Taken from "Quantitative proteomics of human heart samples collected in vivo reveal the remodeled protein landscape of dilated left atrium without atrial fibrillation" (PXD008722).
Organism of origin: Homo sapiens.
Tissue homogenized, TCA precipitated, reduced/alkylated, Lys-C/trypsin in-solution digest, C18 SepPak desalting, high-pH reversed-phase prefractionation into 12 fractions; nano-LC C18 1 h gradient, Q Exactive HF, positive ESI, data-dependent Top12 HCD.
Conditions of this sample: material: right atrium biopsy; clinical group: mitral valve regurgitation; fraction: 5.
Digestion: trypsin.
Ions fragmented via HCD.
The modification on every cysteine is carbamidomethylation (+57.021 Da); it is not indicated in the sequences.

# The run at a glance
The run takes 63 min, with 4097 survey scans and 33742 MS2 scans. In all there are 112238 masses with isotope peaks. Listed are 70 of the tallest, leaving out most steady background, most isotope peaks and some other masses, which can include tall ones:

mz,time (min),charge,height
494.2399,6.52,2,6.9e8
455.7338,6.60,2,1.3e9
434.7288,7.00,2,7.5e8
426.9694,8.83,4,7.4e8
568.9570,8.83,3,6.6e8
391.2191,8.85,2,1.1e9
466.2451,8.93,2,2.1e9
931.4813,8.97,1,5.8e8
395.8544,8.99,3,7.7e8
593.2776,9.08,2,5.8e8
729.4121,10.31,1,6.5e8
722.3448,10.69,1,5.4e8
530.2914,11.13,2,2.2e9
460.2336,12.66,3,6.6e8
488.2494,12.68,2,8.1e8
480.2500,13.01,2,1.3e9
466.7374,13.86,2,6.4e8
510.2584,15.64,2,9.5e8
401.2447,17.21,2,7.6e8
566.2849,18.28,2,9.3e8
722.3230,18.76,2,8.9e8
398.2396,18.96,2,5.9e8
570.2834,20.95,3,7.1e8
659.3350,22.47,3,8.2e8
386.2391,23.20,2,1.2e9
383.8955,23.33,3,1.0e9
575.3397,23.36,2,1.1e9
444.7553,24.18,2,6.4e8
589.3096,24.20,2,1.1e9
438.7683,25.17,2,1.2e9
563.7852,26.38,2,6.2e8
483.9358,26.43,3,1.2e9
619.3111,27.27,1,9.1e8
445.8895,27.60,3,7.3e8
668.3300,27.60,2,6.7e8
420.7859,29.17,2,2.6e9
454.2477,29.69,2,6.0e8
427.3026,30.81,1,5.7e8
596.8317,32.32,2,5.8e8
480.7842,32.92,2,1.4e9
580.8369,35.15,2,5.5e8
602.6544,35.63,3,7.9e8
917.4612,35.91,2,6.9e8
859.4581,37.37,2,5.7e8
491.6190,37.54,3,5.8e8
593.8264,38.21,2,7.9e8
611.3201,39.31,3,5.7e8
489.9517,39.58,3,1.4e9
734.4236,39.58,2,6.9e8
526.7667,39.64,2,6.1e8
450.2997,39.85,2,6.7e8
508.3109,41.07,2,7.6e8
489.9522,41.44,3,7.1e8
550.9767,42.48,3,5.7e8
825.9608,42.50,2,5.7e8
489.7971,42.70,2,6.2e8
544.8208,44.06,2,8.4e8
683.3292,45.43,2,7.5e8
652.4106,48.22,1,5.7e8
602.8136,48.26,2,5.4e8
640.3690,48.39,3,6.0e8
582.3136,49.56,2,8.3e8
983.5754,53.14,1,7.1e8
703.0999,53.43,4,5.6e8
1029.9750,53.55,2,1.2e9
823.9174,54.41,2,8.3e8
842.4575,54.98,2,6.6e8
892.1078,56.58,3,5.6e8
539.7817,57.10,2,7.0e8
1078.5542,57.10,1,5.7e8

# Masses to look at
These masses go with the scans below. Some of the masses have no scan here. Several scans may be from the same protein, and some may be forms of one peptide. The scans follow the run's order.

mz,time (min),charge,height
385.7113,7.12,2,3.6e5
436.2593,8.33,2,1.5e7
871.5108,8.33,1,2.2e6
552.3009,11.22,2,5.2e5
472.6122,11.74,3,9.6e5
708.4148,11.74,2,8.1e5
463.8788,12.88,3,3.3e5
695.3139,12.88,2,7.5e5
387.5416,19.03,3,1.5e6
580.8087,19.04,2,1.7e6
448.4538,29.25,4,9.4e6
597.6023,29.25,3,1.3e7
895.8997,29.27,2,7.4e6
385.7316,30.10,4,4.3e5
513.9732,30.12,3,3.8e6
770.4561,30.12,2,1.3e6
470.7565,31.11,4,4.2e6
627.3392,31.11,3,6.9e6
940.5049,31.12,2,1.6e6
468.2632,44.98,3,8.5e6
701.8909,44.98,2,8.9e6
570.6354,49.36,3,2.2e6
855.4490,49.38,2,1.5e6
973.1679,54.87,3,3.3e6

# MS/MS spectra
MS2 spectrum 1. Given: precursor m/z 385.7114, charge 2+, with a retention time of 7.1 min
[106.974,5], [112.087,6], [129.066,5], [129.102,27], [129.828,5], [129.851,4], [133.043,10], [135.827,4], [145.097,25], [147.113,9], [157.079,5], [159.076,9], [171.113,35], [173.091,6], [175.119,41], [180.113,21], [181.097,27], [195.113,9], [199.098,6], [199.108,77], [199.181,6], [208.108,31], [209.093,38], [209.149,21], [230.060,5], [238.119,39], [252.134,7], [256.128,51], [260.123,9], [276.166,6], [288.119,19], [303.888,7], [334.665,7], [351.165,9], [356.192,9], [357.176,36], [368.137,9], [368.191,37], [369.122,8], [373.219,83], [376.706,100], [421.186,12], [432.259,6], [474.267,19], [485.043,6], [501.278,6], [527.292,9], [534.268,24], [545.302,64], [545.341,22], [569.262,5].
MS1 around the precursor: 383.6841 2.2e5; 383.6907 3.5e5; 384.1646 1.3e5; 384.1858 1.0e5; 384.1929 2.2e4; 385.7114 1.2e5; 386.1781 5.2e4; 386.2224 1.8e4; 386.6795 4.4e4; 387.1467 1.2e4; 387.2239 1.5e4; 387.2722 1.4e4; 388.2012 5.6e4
Fragment matches:
m/z 175.12: y1+
m/z 276.17: y2+
m/z 373.22: y3+
m/z 474.27: y4+
m/z 545.30: y5+
m/z 356.19: y3-NH3+
m/z 527.29: y5-H2O+
m/z 208.11: b2-H2O+
m/z 209.09: b2-NH3+
m/z 376.71: precursor-H2O++
m/z 112.09: R-NH3 immonium
Assignment: QPATPTR
Confidence: very likely
Not ruled out: none found

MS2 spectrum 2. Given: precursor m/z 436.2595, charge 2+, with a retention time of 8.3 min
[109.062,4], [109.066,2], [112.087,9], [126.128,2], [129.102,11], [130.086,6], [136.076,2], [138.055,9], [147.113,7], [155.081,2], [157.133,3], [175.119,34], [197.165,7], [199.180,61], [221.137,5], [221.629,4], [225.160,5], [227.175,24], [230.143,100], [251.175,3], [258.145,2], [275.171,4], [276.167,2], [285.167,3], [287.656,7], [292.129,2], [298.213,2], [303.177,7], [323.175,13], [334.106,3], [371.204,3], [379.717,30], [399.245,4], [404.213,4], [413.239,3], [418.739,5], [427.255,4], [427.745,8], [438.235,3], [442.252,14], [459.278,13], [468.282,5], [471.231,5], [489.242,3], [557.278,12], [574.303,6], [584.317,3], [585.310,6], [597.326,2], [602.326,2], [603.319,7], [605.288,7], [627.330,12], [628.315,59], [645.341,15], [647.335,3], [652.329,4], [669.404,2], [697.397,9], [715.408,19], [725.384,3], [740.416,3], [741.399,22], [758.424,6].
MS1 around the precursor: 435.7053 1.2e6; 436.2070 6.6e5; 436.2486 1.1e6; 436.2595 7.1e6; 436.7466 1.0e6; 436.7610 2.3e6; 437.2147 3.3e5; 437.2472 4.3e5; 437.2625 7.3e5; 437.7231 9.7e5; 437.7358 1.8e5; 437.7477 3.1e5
Fragment matches:
m/z 175.12: y1+
m/z 459.28: y3+
m/z 574.30: y4+
m/z 287.66: y4++
m/z 645.34: y5+
m/z 323.18: y5++
m/z 758.42: y6+
m/z 379.72: y6++
m/z 227.18: b2+
m/z 298.21: b3+
m/z 413.24: b4+
m/z 697.40: b6+
m/z 442.25: y3-NH3+
m/z 557.28: y4-NH3+
m/z 627.33: y5-H2O+
m/z 628.32: y5-NH3+
m/z 740.42: y6-H2O+
m/z 741.40: y6-NH3+
m/z 371.20: y6-NH3++
m/z 199.18: a2+
m/z 669.40: a6+
m/z 427.26: precursor-H2O++
m/z 427.75: precursor-NH3++
m/z 285.17: internal QR
m/z 471.23: internal ADQR
m/z 112.09: R-NH3 immonium
Assignment: LLADQRR
Confidence: very likely
Not ruled out: none found

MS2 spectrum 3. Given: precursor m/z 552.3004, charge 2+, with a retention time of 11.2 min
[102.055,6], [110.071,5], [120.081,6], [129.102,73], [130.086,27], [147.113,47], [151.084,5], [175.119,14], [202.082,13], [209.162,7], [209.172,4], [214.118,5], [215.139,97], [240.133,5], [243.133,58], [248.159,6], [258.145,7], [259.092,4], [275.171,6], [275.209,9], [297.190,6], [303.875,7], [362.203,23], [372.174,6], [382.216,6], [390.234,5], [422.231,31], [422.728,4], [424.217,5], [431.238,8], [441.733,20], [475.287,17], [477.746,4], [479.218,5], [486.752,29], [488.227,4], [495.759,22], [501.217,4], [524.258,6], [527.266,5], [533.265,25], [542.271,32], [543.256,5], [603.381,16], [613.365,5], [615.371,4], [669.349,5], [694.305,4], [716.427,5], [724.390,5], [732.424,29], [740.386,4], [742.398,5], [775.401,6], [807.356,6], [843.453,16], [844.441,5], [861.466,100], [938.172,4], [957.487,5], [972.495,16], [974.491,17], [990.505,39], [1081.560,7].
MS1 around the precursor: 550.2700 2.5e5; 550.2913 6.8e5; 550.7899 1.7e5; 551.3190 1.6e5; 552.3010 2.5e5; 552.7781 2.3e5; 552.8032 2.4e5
Fragment matches:
m/z 147.11: y1+
m/z 275.17: y2+
m/z 362.20: y3+
m/z 475.29: y4+
m/z 603.38: y5+
m/z 732.42: y6+
m/z 861.47: y7+
m/z 431.24: y7++
m/z 990.51: y8+
m/z 495.76: y8++
m/z 243.13: b2+
m/z 372.17: b3+
m/z 501.22: b4+
m/z 742.40: b6+
m/z 957.49: b8+
m/z 129.10: y1-H2O+
m/z 130.09: y1-NH3+
m/z 258.15: y2-NH3+
m/z 843.45: y7-H2O+
m/z 844.44: y7-NH3+
m/z 422.23: y7-H2O++
m/z 422.73: y7-NH3++
m/z 972.50: y8-H2O+
m/z 486.75: y8-H2O++
m/z 724.39: b6-H2O+
m/z 215.14: a2+
m/z 259.09: internal EE
m/z 102.06: E immonium
Assignment: LEEEKLSQK
Confidence: near certain
Not ruled out: none found

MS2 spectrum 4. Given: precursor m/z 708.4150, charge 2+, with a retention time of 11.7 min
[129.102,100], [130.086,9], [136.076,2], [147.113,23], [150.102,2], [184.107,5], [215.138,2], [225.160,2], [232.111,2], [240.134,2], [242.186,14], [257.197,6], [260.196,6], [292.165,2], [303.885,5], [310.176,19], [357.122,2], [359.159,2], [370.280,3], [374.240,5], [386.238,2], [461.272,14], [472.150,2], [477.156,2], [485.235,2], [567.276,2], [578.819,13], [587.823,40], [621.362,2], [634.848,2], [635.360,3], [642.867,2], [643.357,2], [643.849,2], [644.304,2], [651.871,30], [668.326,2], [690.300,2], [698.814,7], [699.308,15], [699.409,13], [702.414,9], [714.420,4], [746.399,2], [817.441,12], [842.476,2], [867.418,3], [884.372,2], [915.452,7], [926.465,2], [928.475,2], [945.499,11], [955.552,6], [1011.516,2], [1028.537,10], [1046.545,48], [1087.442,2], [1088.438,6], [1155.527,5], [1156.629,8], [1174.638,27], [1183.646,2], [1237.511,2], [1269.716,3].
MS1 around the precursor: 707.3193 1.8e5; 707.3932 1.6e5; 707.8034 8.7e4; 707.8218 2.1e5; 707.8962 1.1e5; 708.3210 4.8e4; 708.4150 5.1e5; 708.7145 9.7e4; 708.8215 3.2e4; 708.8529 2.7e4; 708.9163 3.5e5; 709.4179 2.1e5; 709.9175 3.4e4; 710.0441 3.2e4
Fragment matches:
m/z 147.11: y1+
m/z 260.20: y2+
m/z 374.24: y3+
m/z 461.27: y4+
m/z 702.41: y6+
m/z 817.44: y7+
m/z 945.50: y8+
m/z 1046.55: y9+
m/z 1174.64: y10+
m/z 587.82: y10++
m/z 651.87: y11++
m/z 242.19: b2+
m/z 370.28: b3+
m/z 714.42: b6+
m/z 842.48: b7+
m/z 955.55: b8+
m/z 1156.63: b10+
m/z 578.82: b10++
m/z 1269.72: b11+
m/z 635.36: b11++
m/z 129.10: y1-H2O+
m/z 130.09: y1-NH3+
m/z 928.48: y8-NH3+
m/z 1028.54: y9-H2O+
m/z 642.87: y11-H2O++
m/z 643.36: y11-NH3++
m/z 225.16: b2-NH3+
m/z 699.41: precursor-H2O++
m/z 257.20: internal KK
m/z 485.24: internal QDQI
Assignment: IKKTQDQISNIK
Confidence: near certain
Not ruled out: none found

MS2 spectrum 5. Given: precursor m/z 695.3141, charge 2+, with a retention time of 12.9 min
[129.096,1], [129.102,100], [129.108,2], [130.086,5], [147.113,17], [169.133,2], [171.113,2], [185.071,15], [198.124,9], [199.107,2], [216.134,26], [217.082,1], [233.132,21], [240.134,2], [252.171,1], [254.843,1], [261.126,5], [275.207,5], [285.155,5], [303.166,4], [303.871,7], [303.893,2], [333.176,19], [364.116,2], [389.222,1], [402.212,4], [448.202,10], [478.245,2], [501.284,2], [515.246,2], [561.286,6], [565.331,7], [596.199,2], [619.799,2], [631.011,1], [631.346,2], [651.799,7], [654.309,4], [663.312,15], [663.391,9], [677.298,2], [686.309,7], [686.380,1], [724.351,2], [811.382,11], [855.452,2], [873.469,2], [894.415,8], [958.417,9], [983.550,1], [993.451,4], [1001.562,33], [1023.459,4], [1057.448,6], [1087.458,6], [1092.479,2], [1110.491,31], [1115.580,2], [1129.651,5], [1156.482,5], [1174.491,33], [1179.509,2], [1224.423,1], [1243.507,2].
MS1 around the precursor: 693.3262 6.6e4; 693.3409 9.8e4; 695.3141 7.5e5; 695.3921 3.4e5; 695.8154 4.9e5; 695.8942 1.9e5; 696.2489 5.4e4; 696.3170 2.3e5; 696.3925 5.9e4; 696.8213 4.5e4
Fragment matches:
m/z 147.11: y1+
m/z 333.18: y3+
m/z 448.20: y4+
m/z 561.29: y5+
m/z 724.35: y6+
m/z 811.38: y7+
m/z 958.42: y8+
m/z 1087.46: y9+
m/z 1174.49: y10+
m/z 651.80: y11++
m/z 216.13: b2+
m/z 303.17: b3+
m/z 1057.45: b9+
m/z 1243.51: b11+
m/z 129.10: y1-H2O+
m/z 130.09: y1-NH3+
m/z 894.42: y8-CH4SO+
m/z 1023.46: y9-CH4SO+
m/z 1110.49: y10-CH4SO+
m/z 1156.48: y10-H2O+
m/z 619.80: y11-CH4SO++
m/z 198.12: b2-H2O+
m/z 199.11: b2-NH3+
m/z 285.16: b3-H2O+
m/z 515.25: b5-CH4SO+
m/z 993.45: b9-CH4SO+
m/z 1179.51: b11-CH4SO+
m/z 663.31: precursor-CH4SO++
m/z 686.31: precursor-H2O++
m/z 364.12: internal SEM(+15.99)
Assignment: SKSEM(+15.99)SYIDGEK
Confidence: near certain
Not ruled out: none found

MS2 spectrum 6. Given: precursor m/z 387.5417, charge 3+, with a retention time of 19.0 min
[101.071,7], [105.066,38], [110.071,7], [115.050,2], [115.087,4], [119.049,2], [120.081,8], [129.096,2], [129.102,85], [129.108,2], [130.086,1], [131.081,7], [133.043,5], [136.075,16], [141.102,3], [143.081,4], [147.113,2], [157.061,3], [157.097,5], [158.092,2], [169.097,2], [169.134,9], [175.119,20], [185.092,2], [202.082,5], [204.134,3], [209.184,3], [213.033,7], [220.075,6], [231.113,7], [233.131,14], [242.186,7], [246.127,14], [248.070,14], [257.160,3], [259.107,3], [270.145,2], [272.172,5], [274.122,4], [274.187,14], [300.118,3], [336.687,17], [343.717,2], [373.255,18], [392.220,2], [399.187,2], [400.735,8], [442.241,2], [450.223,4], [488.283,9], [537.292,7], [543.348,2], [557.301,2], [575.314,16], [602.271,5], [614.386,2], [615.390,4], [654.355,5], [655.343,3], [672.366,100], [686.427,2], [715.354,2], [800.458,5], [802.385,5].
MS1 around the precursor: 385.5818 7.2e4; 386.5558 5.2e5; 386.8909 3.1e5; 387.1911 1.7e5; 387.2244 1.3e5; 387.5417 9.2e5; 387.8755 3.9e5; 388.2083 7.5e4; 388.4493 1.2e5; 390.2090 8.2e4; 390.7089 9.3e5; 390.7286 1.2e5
Fragment matches:
m/z 175.12: y1+
m/z 274.19: y2+
m/z 373.26: y3+
m/z 488.28: y4+
m/z 575.31: y5+
m/z 672.37: y6+
m/z 336.69: y6++
m/z 800.46: y7+
m/z 400.74: y7++
m/z 537.29: y9++
m/z 248.07: b2+
m/z 158.09: y1-NH3+
m/z 257.16: y2-NH3+
m/z 557.30: y5-H2O+
m/z 654.36: y6-H2O+
m/z 655.34: y6-NH3+
m/z 392.22: y7-NH3++
m/z 220.08: a2+
m/z 157.10: internal PS-CO
m/z 185.09: internal PS
m/z 242.19: internal LK
m/z 246.13: internal CL-CO
m/z 274.12: internal CL
m/z 300.12: internal PSD
m/z 399.19: internal PSDV
m/z 133.04: C(cam) immonium
Assignment: SCLKPSDVVR
Confidence: near certain
Not ruled out: none found

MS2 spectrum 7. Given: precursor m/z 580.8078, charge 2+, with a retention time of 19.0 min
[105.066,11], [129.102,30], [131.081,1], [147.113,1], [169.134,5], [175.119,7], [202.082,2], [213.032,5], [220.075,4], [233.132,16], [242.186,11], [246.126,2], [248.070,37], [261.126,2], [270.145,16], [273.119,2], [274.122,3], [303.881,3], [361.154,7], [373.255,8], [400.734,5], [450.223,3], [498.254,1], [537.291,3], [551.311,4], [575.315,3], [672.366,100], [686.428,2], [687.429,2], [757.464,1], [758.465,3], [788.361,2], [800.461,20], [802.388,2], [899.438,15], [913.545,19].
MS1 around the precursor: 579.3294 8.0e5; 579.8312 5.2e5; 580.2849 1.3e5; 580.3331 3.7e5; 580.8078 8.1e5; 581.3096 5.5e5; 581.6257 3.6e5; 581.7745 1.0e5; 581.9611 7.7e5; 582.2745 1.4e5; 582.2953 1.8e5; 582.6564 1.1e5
Same neutral mass as scan 6, at another charge and at about the same time. Recurring here: that scan's b2+, y1+, y3+, y5+, y6+, y7+, y7++ and y9++.
Fragment matches:
m/z 175.12: y1+
m/z 373.26: y3+
m/z 575.32: y5+
m/z 672.37: y6+
m/z 800.46: y7+
m/z 400.73: y7++
m/z 913.55: y8+
m/z 537.29: y9++
m/z 248.07: b2+
m/z 361.15: b3+
m/z 788.36: b7+
m/z 220.08: a2+
m/z 242.19: internal LK
m/z 246.13: internal CL-CO
m/z 274.12: internal CL
m/z 498.25: internal PSDVV
Assignment: SCLKPSDVVR
Confidence: near certain
Not ruled out: none found

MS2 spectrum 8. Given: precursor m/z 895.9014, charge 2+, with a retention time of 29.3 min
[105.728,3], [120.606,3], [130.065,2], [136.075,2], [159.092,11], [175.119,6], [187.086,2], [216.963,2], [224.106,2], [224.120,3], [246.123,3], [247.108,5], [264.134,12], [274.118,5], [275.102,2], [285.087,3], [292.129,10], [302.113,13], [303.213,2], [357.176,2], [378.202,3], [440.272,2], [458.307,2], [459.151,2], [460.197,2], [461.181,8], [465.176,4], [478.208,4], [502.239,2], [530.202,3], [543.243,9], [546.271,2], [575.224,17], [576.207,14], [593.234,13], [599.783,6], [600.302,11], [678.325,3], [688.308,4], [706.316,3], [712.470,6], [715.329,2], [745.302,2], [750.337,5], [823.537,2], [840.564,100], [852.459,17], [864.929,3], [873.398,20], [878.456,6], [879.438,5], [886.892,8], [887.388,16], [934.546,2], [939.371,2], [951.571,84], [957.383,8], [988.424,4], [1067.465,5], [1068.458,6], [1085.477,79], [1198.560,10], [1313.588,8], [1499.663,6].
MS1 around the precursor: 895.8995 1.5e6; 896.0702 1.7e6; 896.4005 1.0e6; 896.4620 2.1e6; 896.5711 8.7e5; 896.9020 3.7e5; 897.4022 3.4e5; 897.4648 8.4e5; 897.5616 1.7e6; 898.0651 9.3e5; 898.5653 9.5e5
Fragment matches:
m/z 303.21: y2+
m/z 440.27: y3+
m/z 600.30: y4+
m/z 715.33: y5+
m/z 873.40: y7+
m/z 988.42: y8+
m/z 1085.48: y9+
m/z 543.24: y9++
m/z 1198.56: y10+
m/z 599.78: y10++
m/z 1313.59: y11+
m/z 1499.66: y12+
m/z 750.34: y12++
m/z 292.13: b2+
m/z 478.21: b3+
m/z 593.23: b4+
m/z 706.32: b5+
m/z 1067.47: y9-H2O+
m/z 1068.46: y9-NH3+
m/z 274.12: b2-H2O+
m/z 275.10: b2-NH3+
m/z 460.20: b3-H2O+
m/z 461.18: b3-NH3+
m/z 575.22: b4-H2O+
m/z 576.21: b4-NH3+
m/z 688.31: b5-H2O+
m/z 264.13: a2+
m/z 678.33: a5+
m/z 886.89: precursor-H2O++
m/z 887.39: precursor-NH3++
m/z 302.11: internal WD
m/z 465.18: internal YWD
m/z 136.08: Y immonium
m/z 159.09: W immonium
Assignment: QYWDIPDGTDCHRK
Confidence: near certain
Not ruled out: none found

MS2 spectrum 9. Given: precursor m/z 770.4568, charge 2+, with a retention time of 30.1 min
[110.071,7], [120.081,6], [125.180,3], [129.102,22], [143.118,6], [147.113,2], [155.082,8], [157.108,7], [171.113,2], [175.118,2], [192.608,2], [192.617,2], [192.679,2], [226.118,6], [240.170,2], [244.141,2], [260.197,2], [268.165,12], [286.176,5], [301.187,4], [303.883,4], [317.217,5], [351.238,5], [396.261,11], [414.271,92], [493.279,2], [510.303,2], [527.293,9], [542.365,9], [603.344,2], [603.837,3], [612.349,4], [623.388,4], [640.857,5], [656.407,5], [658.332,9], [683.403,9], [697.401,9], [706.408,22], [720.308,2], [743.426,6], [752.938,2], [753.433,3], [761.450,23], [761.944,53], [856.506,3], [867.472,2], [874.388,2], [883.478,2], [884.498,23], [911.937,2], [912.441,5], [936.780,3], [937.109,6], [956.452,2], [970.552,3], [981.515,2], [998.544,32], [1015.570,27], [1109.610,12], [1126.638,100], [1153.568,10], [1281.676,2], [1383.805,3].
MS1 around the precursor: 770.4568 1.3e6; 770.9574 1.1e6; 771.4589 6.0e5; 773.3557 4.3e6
Fragment matches:
m/z 147.11: y1+
m/z 260.20: y2+
m/z 317.22: y3+
m/z 414.27: y4+
m/z 542.37: y5+
m/z 656.41: y6+
m/z 1383.81: y12+
m/z 527.29: b4+
m/z 658.33: b5+
m/z 884.50: b7+
m/z 998.54: b8+
m/z 1126.64: b9+
m/z 612.35: b10++
m/z 640.86: b11++
m/z 697.40: b12++
m/z 129.10: y1-H2O+
m/z 396.26: y4-H2O+
m/z 683.40: y12-H2O++
m/z 867.47: b7-NH3+
m/z 981.52: b8-NH3+
m/z 1109.61: b9-NH3+
m/z 603.34: b10-H2O++
m/z 603.84: b10-NH3++
m/z 856.51: a7+
m/z 970.55: a8+
m/z 761.45: precursor-H2O++
m/z 761.94: precursor-NH3++
m/z 143.12: internal GL-CO
m/z 155.08: internal PG
m/z 171.11: internal GL
m/z 268.17: internal PGL
Assignment: RQLEMILNKPGLK
Confidence: near certain
Not ruled out: none found

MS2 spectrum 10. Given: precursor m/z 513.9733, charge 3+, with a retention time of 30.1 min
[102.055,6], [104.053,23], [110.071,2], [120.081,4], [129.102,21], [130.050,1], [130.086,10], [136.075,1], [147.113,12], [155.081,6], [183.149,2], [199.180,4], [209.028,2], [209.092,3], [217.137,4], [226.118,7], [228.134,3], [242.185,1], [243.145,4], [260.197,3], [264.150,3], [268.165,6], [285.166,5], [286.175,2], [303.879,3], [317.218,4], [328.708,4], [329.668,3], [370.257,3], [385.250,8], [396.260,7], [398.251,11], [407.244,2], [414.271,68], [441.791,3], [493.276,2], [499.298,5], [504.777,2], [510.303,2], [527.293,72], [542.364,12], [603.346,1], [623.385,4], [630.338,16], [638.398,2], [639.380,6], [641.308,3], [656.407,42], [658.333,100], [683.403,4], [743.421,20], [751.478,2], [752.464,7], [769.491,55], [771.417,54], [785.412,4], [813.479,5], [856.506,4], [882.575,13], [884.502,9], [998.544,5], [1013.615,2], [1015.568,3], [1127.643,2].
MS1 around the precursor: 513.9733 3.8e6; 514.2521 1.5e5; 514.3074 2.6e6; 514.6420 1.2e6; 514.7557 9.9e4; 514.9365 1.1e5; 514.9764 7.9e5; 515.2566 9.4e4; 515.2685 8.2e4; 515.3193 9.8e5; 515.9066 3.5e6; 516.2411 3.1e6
The same neutral mass as scan 9, in a different charge state and at about the same time. Recurring here: that scan's b7+, b8+, y1+, y2+, y3+, y4+, y5+ and y6+.
Fragment matches:
m/z 147.11: y1+
m/z 260.20: y2+
m/z 317.22: y3+
m/z 414.27: y4+
m/z 542.36: y5+
m/z 656.41: y6+
m/z 328.71: y6++
m/z 769.49: y7+
m/z 385.25: y7++
m/z 882.58: y8+
m/z 441.79: y8++
m/z 1013.62: y9+
m/z 285.17: b2+
m/z 398.25: b3+
m/z 527.29: b4+
m/z 264.15: b4++
m/z 658.33: b5+
m/z 329.67: b5++
m/z 771.42: b6+
m/z 884.50: b7+
m/z 998.54: b8+
m/z 129.10: y1-H2O+
m/z 130.09: y1-NH3+
m/z 242.19: y2-H2O+
m/z 396.26: y4-H2O+
m/z 639.38: y6-NH3+
m/z 752.46: y7-NH3+
m/z 683.40: y12-H2O++
m/z 641.31: b5-NH3+
m/z 603.35: b10-H2O++
m/z 370.26: a3+
m/z 499.30: a4+
m/z 630.34: a5+
m/z 743.42: a6+
m/z 856.51: a7+
m/z 155.08: internal PG
m/z 228.13: internal LN
m/z 243.15: internal NK
m/z 268.17: internal PGL
m/z 102.06: E immonium
m/z 104.05: M immonium
Assignment: RQLEMILNKPGLK
Confidence: near certain
Not ruled out: none found

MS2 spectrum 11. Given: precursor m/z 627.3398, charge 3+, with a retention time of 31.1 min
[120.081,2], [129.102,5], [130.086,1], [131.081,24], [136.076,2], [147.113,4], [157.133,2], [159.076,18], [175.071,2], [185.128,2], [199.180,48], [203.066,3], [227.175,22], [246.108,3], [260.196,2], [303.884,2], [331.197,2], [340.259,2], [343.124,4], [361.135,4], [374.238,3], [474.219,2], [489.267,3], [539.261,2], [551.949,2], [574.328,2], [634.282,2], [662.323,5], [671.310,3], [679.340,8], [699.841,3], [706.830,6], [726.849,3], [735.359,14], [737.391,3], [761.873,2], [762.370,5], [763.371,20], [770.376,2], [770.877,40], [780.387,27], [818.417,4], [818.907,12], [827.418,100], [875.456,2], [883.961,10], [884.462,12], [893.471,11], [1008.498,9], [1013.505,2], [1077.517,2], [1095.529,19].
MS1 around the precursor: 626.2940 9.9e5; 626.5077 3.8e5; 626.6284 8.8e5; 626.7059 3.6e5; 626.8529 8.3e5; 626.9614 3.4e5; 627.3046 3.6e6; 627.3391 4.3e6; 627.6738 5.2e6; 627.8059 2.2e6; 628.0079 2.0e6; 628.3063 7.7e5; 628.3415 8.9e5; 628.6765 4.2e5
Fragment matches:
m/z 147.11: y1+
m/z 331.20: y3+
m/z 574.33: y5+
m/z 737.39: y6+
m/z 884.46: y7+
m/z 1013.51: y8+
m/z 699.84: y11++
m/z 735.36: y12++
m/z 770.88: y13++
m/z 827.42: y14++
m/z 551.95: y14+++
m/z 883.96: y15++
m/z 227.18: b2+
m/z 340.26: b3+
m/z 129.10: y1-H2O+
m/z 130.09: y1-NH3+
m/z 726.85: y12-NH3++
m/z 761.87: y13-H2O++
m/z 762.37: y13-NH3++
m/z 818.42: y14-H2O++
m/z 818.91: y14-NH3++
m/z 875.46: y15-NH3++
m/z 199.18: a2+
m/z 157.13: internal LA-CO
m/z 185.13: internal LA
m/z 120.08: F immonium
m/z 136.08: Y immonium
Assignment: LILAANRDEFYSRPSK
Confidence: near certain
Not ruled out: none found

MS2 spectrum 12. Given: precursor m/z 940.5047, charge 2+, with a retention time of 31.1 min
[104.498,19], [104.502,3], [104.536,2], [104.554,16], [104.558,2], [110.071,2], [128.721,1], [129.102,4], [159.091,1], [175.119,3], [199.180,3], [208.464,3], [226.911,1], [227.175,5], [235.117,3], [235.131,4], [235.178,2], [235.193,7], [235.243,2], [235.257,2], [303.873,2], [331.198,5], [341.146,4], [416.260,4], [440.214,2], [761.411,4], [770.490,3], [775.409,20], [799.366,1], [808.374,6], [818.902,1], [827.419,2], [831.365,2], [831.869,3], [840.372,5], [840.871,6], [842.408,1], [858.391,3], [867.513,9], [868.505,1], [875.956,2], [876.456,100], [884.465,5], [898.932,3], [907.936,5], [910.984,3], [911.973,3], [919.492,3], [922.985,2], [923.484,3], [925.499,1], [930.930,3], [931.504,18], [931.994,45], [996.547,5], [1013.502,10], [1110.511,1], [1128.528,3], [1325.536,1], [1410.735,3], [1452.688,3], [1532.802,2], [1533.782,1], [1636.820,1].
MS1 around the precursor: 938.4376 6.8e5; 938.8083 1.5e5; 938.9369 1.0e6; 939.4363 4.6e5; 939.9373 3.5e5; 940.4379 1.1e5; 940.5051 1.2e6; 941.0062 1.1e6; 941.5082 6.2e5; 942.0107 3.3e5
Same neutral mass as scan 11, in a different charge state and at about the same time. Shared peaks include scan 11's b2+, y3+, y7+, y8+ and y14++.
Fragment matches:
m/z 331.20: y3+
m/z 884.47: y7+
m/z 1013.50: y8+
m/z 1128.53: y9+
m/z 827.42: y14++
m/z 227.18: b2+
m/z 867.51: b8+
m/z 996.55: b9+
m/z 775.41: b13++
m/z 129.10: y1-H2O+
m/z 1110.51: y9-H2O+
m/z 1452.69: y12-NH3+
m/z 1636.82: y14-NH3+
m/z 818.90: y14-NH3++
m/z 1532.80: b13-NH3+
m/z 199.18: a2+
m/z 931.50: precursor-H2O++
m/z 931.99: precursor-NH3++
Assignment: LILAANRDEFYSRPSK
Confidence: very likely
Not ruled out: none found

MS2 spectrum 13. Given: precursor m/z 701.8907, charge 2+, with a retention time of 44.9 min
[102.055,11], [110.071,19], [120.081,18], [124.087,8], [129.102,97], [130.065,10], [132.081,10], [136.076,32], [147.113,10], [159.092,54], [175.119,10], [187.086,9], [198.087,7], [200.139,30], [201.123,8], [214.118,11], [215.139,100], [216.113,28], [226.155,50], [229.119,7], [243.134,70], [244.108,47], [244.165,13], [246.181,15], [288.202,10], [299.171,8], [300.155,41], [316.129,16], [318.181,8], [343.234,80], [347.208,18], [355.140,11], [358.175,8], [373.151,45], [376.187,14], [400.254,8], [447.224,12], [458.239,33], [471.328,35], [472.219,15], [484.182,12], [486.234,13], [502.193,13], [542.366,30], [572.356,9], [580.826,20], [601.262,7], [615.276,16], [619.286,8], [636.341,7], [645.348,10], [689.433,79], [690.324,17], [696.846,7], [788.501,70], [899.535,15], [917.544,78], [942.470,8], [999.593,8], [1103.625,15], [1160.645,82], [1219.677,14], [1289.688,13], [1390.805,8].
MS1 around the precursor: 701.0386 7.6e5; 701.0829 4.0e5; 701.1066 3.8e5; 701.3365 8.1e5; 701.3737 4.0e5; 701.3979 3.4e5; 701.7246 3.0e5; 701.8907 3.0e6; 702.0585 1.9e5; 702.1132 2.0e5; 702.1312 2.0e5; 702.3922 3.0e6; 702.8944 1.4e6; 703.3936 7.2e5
Fragment matches:
m/z 246.18: y2+
m/z 343.23: y3+
m/z 471.33: y4+
m/z 542.37: y5+
m/z 689.43: y6+
m/z 788.50: y7+
m/z 917.54: y8+
m/z 1103.63: y9+
m/z 1160.65: y10+
m/z 580.83: y10++
m/z 1289.69: y11+
m/z 645.35: y11++
m/z 243.13: b2+
m/z 300.16: b3+
m/z 486.23: b4+
m/z 615.28: b5+
m/z 899.54: y8-H2O+
m/z 636.34: y11-H2O++
m/z 215.14: a2+
m/z 458.24: a4+
m/z 200.14: internal AK
m/z 201.12: internal EV-CO
m/z 216.11: internal GW-CO
m/z 226.16: internal KP
m/z 229.12: internal EV
m/z 244.11: internal GW
m/z 316.13: internal WE
m/z 318.18: internal VFA
m/z 347.21: internal FAK
m/z 355.14: internal EGW-H2O
m/z 358.18: internal EVF-H2O
m/z 373.15: internal EGW
m/z 376.19: internal EVF
m/z 447.22: internal EVFA
m/z 472.22: internal GWEV
m/z 502.19: internal EGWE
m/z 102.06: E immonium
m/z 120.08: F immonium
m/z 159.09: W immonium
Assignment: LEGWEVFAKPKV
Confidence: near certain
Not ruled out: none found

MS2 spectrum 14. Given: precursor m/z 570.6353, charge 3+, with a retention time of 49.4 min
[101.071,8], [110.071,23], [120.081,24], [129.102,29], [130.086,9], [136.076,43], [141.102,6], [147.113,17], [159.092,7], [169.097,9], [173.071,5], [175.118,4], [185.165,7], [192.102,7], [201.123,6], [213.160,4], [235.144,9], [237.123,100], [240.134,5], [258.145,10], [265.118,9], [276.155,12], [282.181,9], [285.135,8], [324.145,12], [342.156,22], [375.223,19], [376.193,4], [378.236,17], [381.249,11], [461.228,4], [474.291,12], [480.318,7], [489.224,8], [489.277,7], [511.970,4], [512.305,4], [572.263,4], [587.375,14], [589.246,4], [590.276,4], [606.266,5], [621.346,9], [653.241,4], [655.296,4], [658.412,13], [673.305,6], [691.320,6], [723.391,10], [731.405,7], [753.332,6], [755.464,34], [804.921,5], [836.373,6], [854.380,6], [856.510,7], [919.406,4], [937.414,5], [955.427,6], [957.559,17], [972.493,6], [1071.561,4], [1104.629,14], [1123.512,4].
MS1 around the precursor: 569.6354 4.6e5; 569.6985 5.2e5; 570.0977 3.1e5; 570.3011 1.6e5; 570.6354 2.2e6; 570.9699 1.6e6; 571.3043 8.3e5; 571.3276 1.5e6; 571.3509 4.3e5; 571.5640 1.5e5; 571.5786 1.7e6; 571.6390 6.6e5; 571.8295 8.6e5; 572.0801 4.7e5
Fragment matches:
m/z 147.11: y1+
m/z 276.16: y2+
m/z 375.22: y3+
m/z 474.29: y4+
m/z 587.38: y5+
m/z 658.41: y6+
m/z 755.46: y7+
m/z 378.24: y7++
m/z 856.51: y8+
m/z 957.56: y9+
m/z 1104.63: y10+
m/z 621.35: y11++
m/z 723.39: y13++
m/z 804.92: y14++
m/z 265.12: b2+
m/z 606.27: b5+
m/z 753.33: b6+
m/z 854.38: b7+
m/z 955.43: b8+
m/z 1123.51: b10+
m/z 129.10: y1-H2O+
m/z 130.09: y1-NH3+
m/z 258.15: y2-H2O+
m/z 836.37: b7-H2O+
m/z 937.41: b8-H2O+
m/z 237.12: a2+
m/z 141.10: internal PA-CO
m/z 169.10: internal PA
m/z 185.17: internal LV-CO
m/z 213.16: internal LV
m/z 282.18: internal PAL
m/z 285.14: internal FH
m/z 342.16: internal GFH
m/z 381.25: internal PALV
m/z 480.32: internal PALVV
m/z 489.22: internal GFHF
m/z 110.07: H immonium
m/z 120.08: F immonium
m/z 136.08: Y immonium
Assignment: TYGFHFTTPALVVEK
Confidence: near certain
Not ruled out: none found

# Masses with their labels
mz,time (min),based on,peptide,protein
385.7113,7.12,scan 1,QPATPTR,DYNC1LI2 (or a close relative)
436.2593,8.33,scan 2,LLADQRR,SORBS1
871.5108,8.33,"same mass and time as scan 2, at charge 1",LLADQRR,SORBS1
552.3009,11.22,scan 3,LEEEKLSQK,COPB1
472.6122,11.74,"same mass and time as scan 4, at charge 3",IKKTQDQISNIK,LASP1
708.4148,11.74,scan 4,IKKTQDQISNIK,LASP1
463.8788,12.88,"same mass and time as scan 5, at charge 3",SKSEM(+15.99)SYIDGEK,SORBS1
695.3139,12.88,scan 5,SKSEM(+15.99)SYIDGEK,SORBS1
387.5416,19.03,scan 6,SCLKPSDVVR,SORBS1
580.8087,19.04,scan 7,SCLKPSDVVR,SORBS1
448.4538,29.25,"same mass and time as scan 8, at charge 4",QYWDIPDGTDCHRK,NDUFA11
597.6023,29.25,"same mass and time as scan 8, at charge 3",QYWDIPDGTDCHRK,NDUFA11
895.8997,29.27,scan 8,QYWDIPDGTDCHRK,NDUFA11
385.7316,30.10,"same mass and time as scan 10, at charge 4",RQLEMILNKPGLK,AKR1C1 (or a close relative)
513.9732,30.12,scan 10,RQLEMILNKPGLK,AKR1C1 (or a close relative)
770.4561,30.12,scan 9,RQLEMILNKPGLK,AKR1C1 (or a close relative)
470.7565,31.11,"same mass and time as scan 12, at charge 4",LILAANRDEFYSRPSK,TANGO2
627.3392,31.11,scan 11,LILAANRDEFYSRPSK,TANGO2
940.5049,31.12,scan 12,LILAANRDEFYSRPSK,TANGO2
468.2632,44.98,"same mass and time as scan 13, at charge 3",LEGWEVFAKPKV,NDUFA11
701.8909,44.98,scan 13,LEGWEVFAKPKV,NDUFA11
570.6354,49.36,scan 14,TYGFHFTTPALVVEK,DYNC1LI2
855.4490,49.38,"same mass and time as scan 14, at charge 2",TYGFHFTTPALVVEK,DYNC1LI2
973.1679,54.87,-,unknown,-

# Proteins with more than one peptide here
- Scans 1 and 14: 2 peptides of Cytoplasmic dynein 1 light intermediate chain 2 (DYNC1LI2, O43237). These scans cover residues 291-305 and 373-379 of its 492 residues. 1 of the peptides could also come from a close relative.
- Scans 2, 5, 6 and 7: 3 peptides of Sorbin and SH3 domain-containing protein 1 (SORBS1, Q9BX66). These scans cover residues 479-490, 740-746 and 1149-1158 of its 1292 residues.
- Scans 8 and 13: 2 peptides of NADH dehydrogenase [ubiquinone] 1 alpha subcomplex subunit 11 (NDUFA11, Q86Y39). These scans cover residues 8-21 and 130-141 of its 141 residues.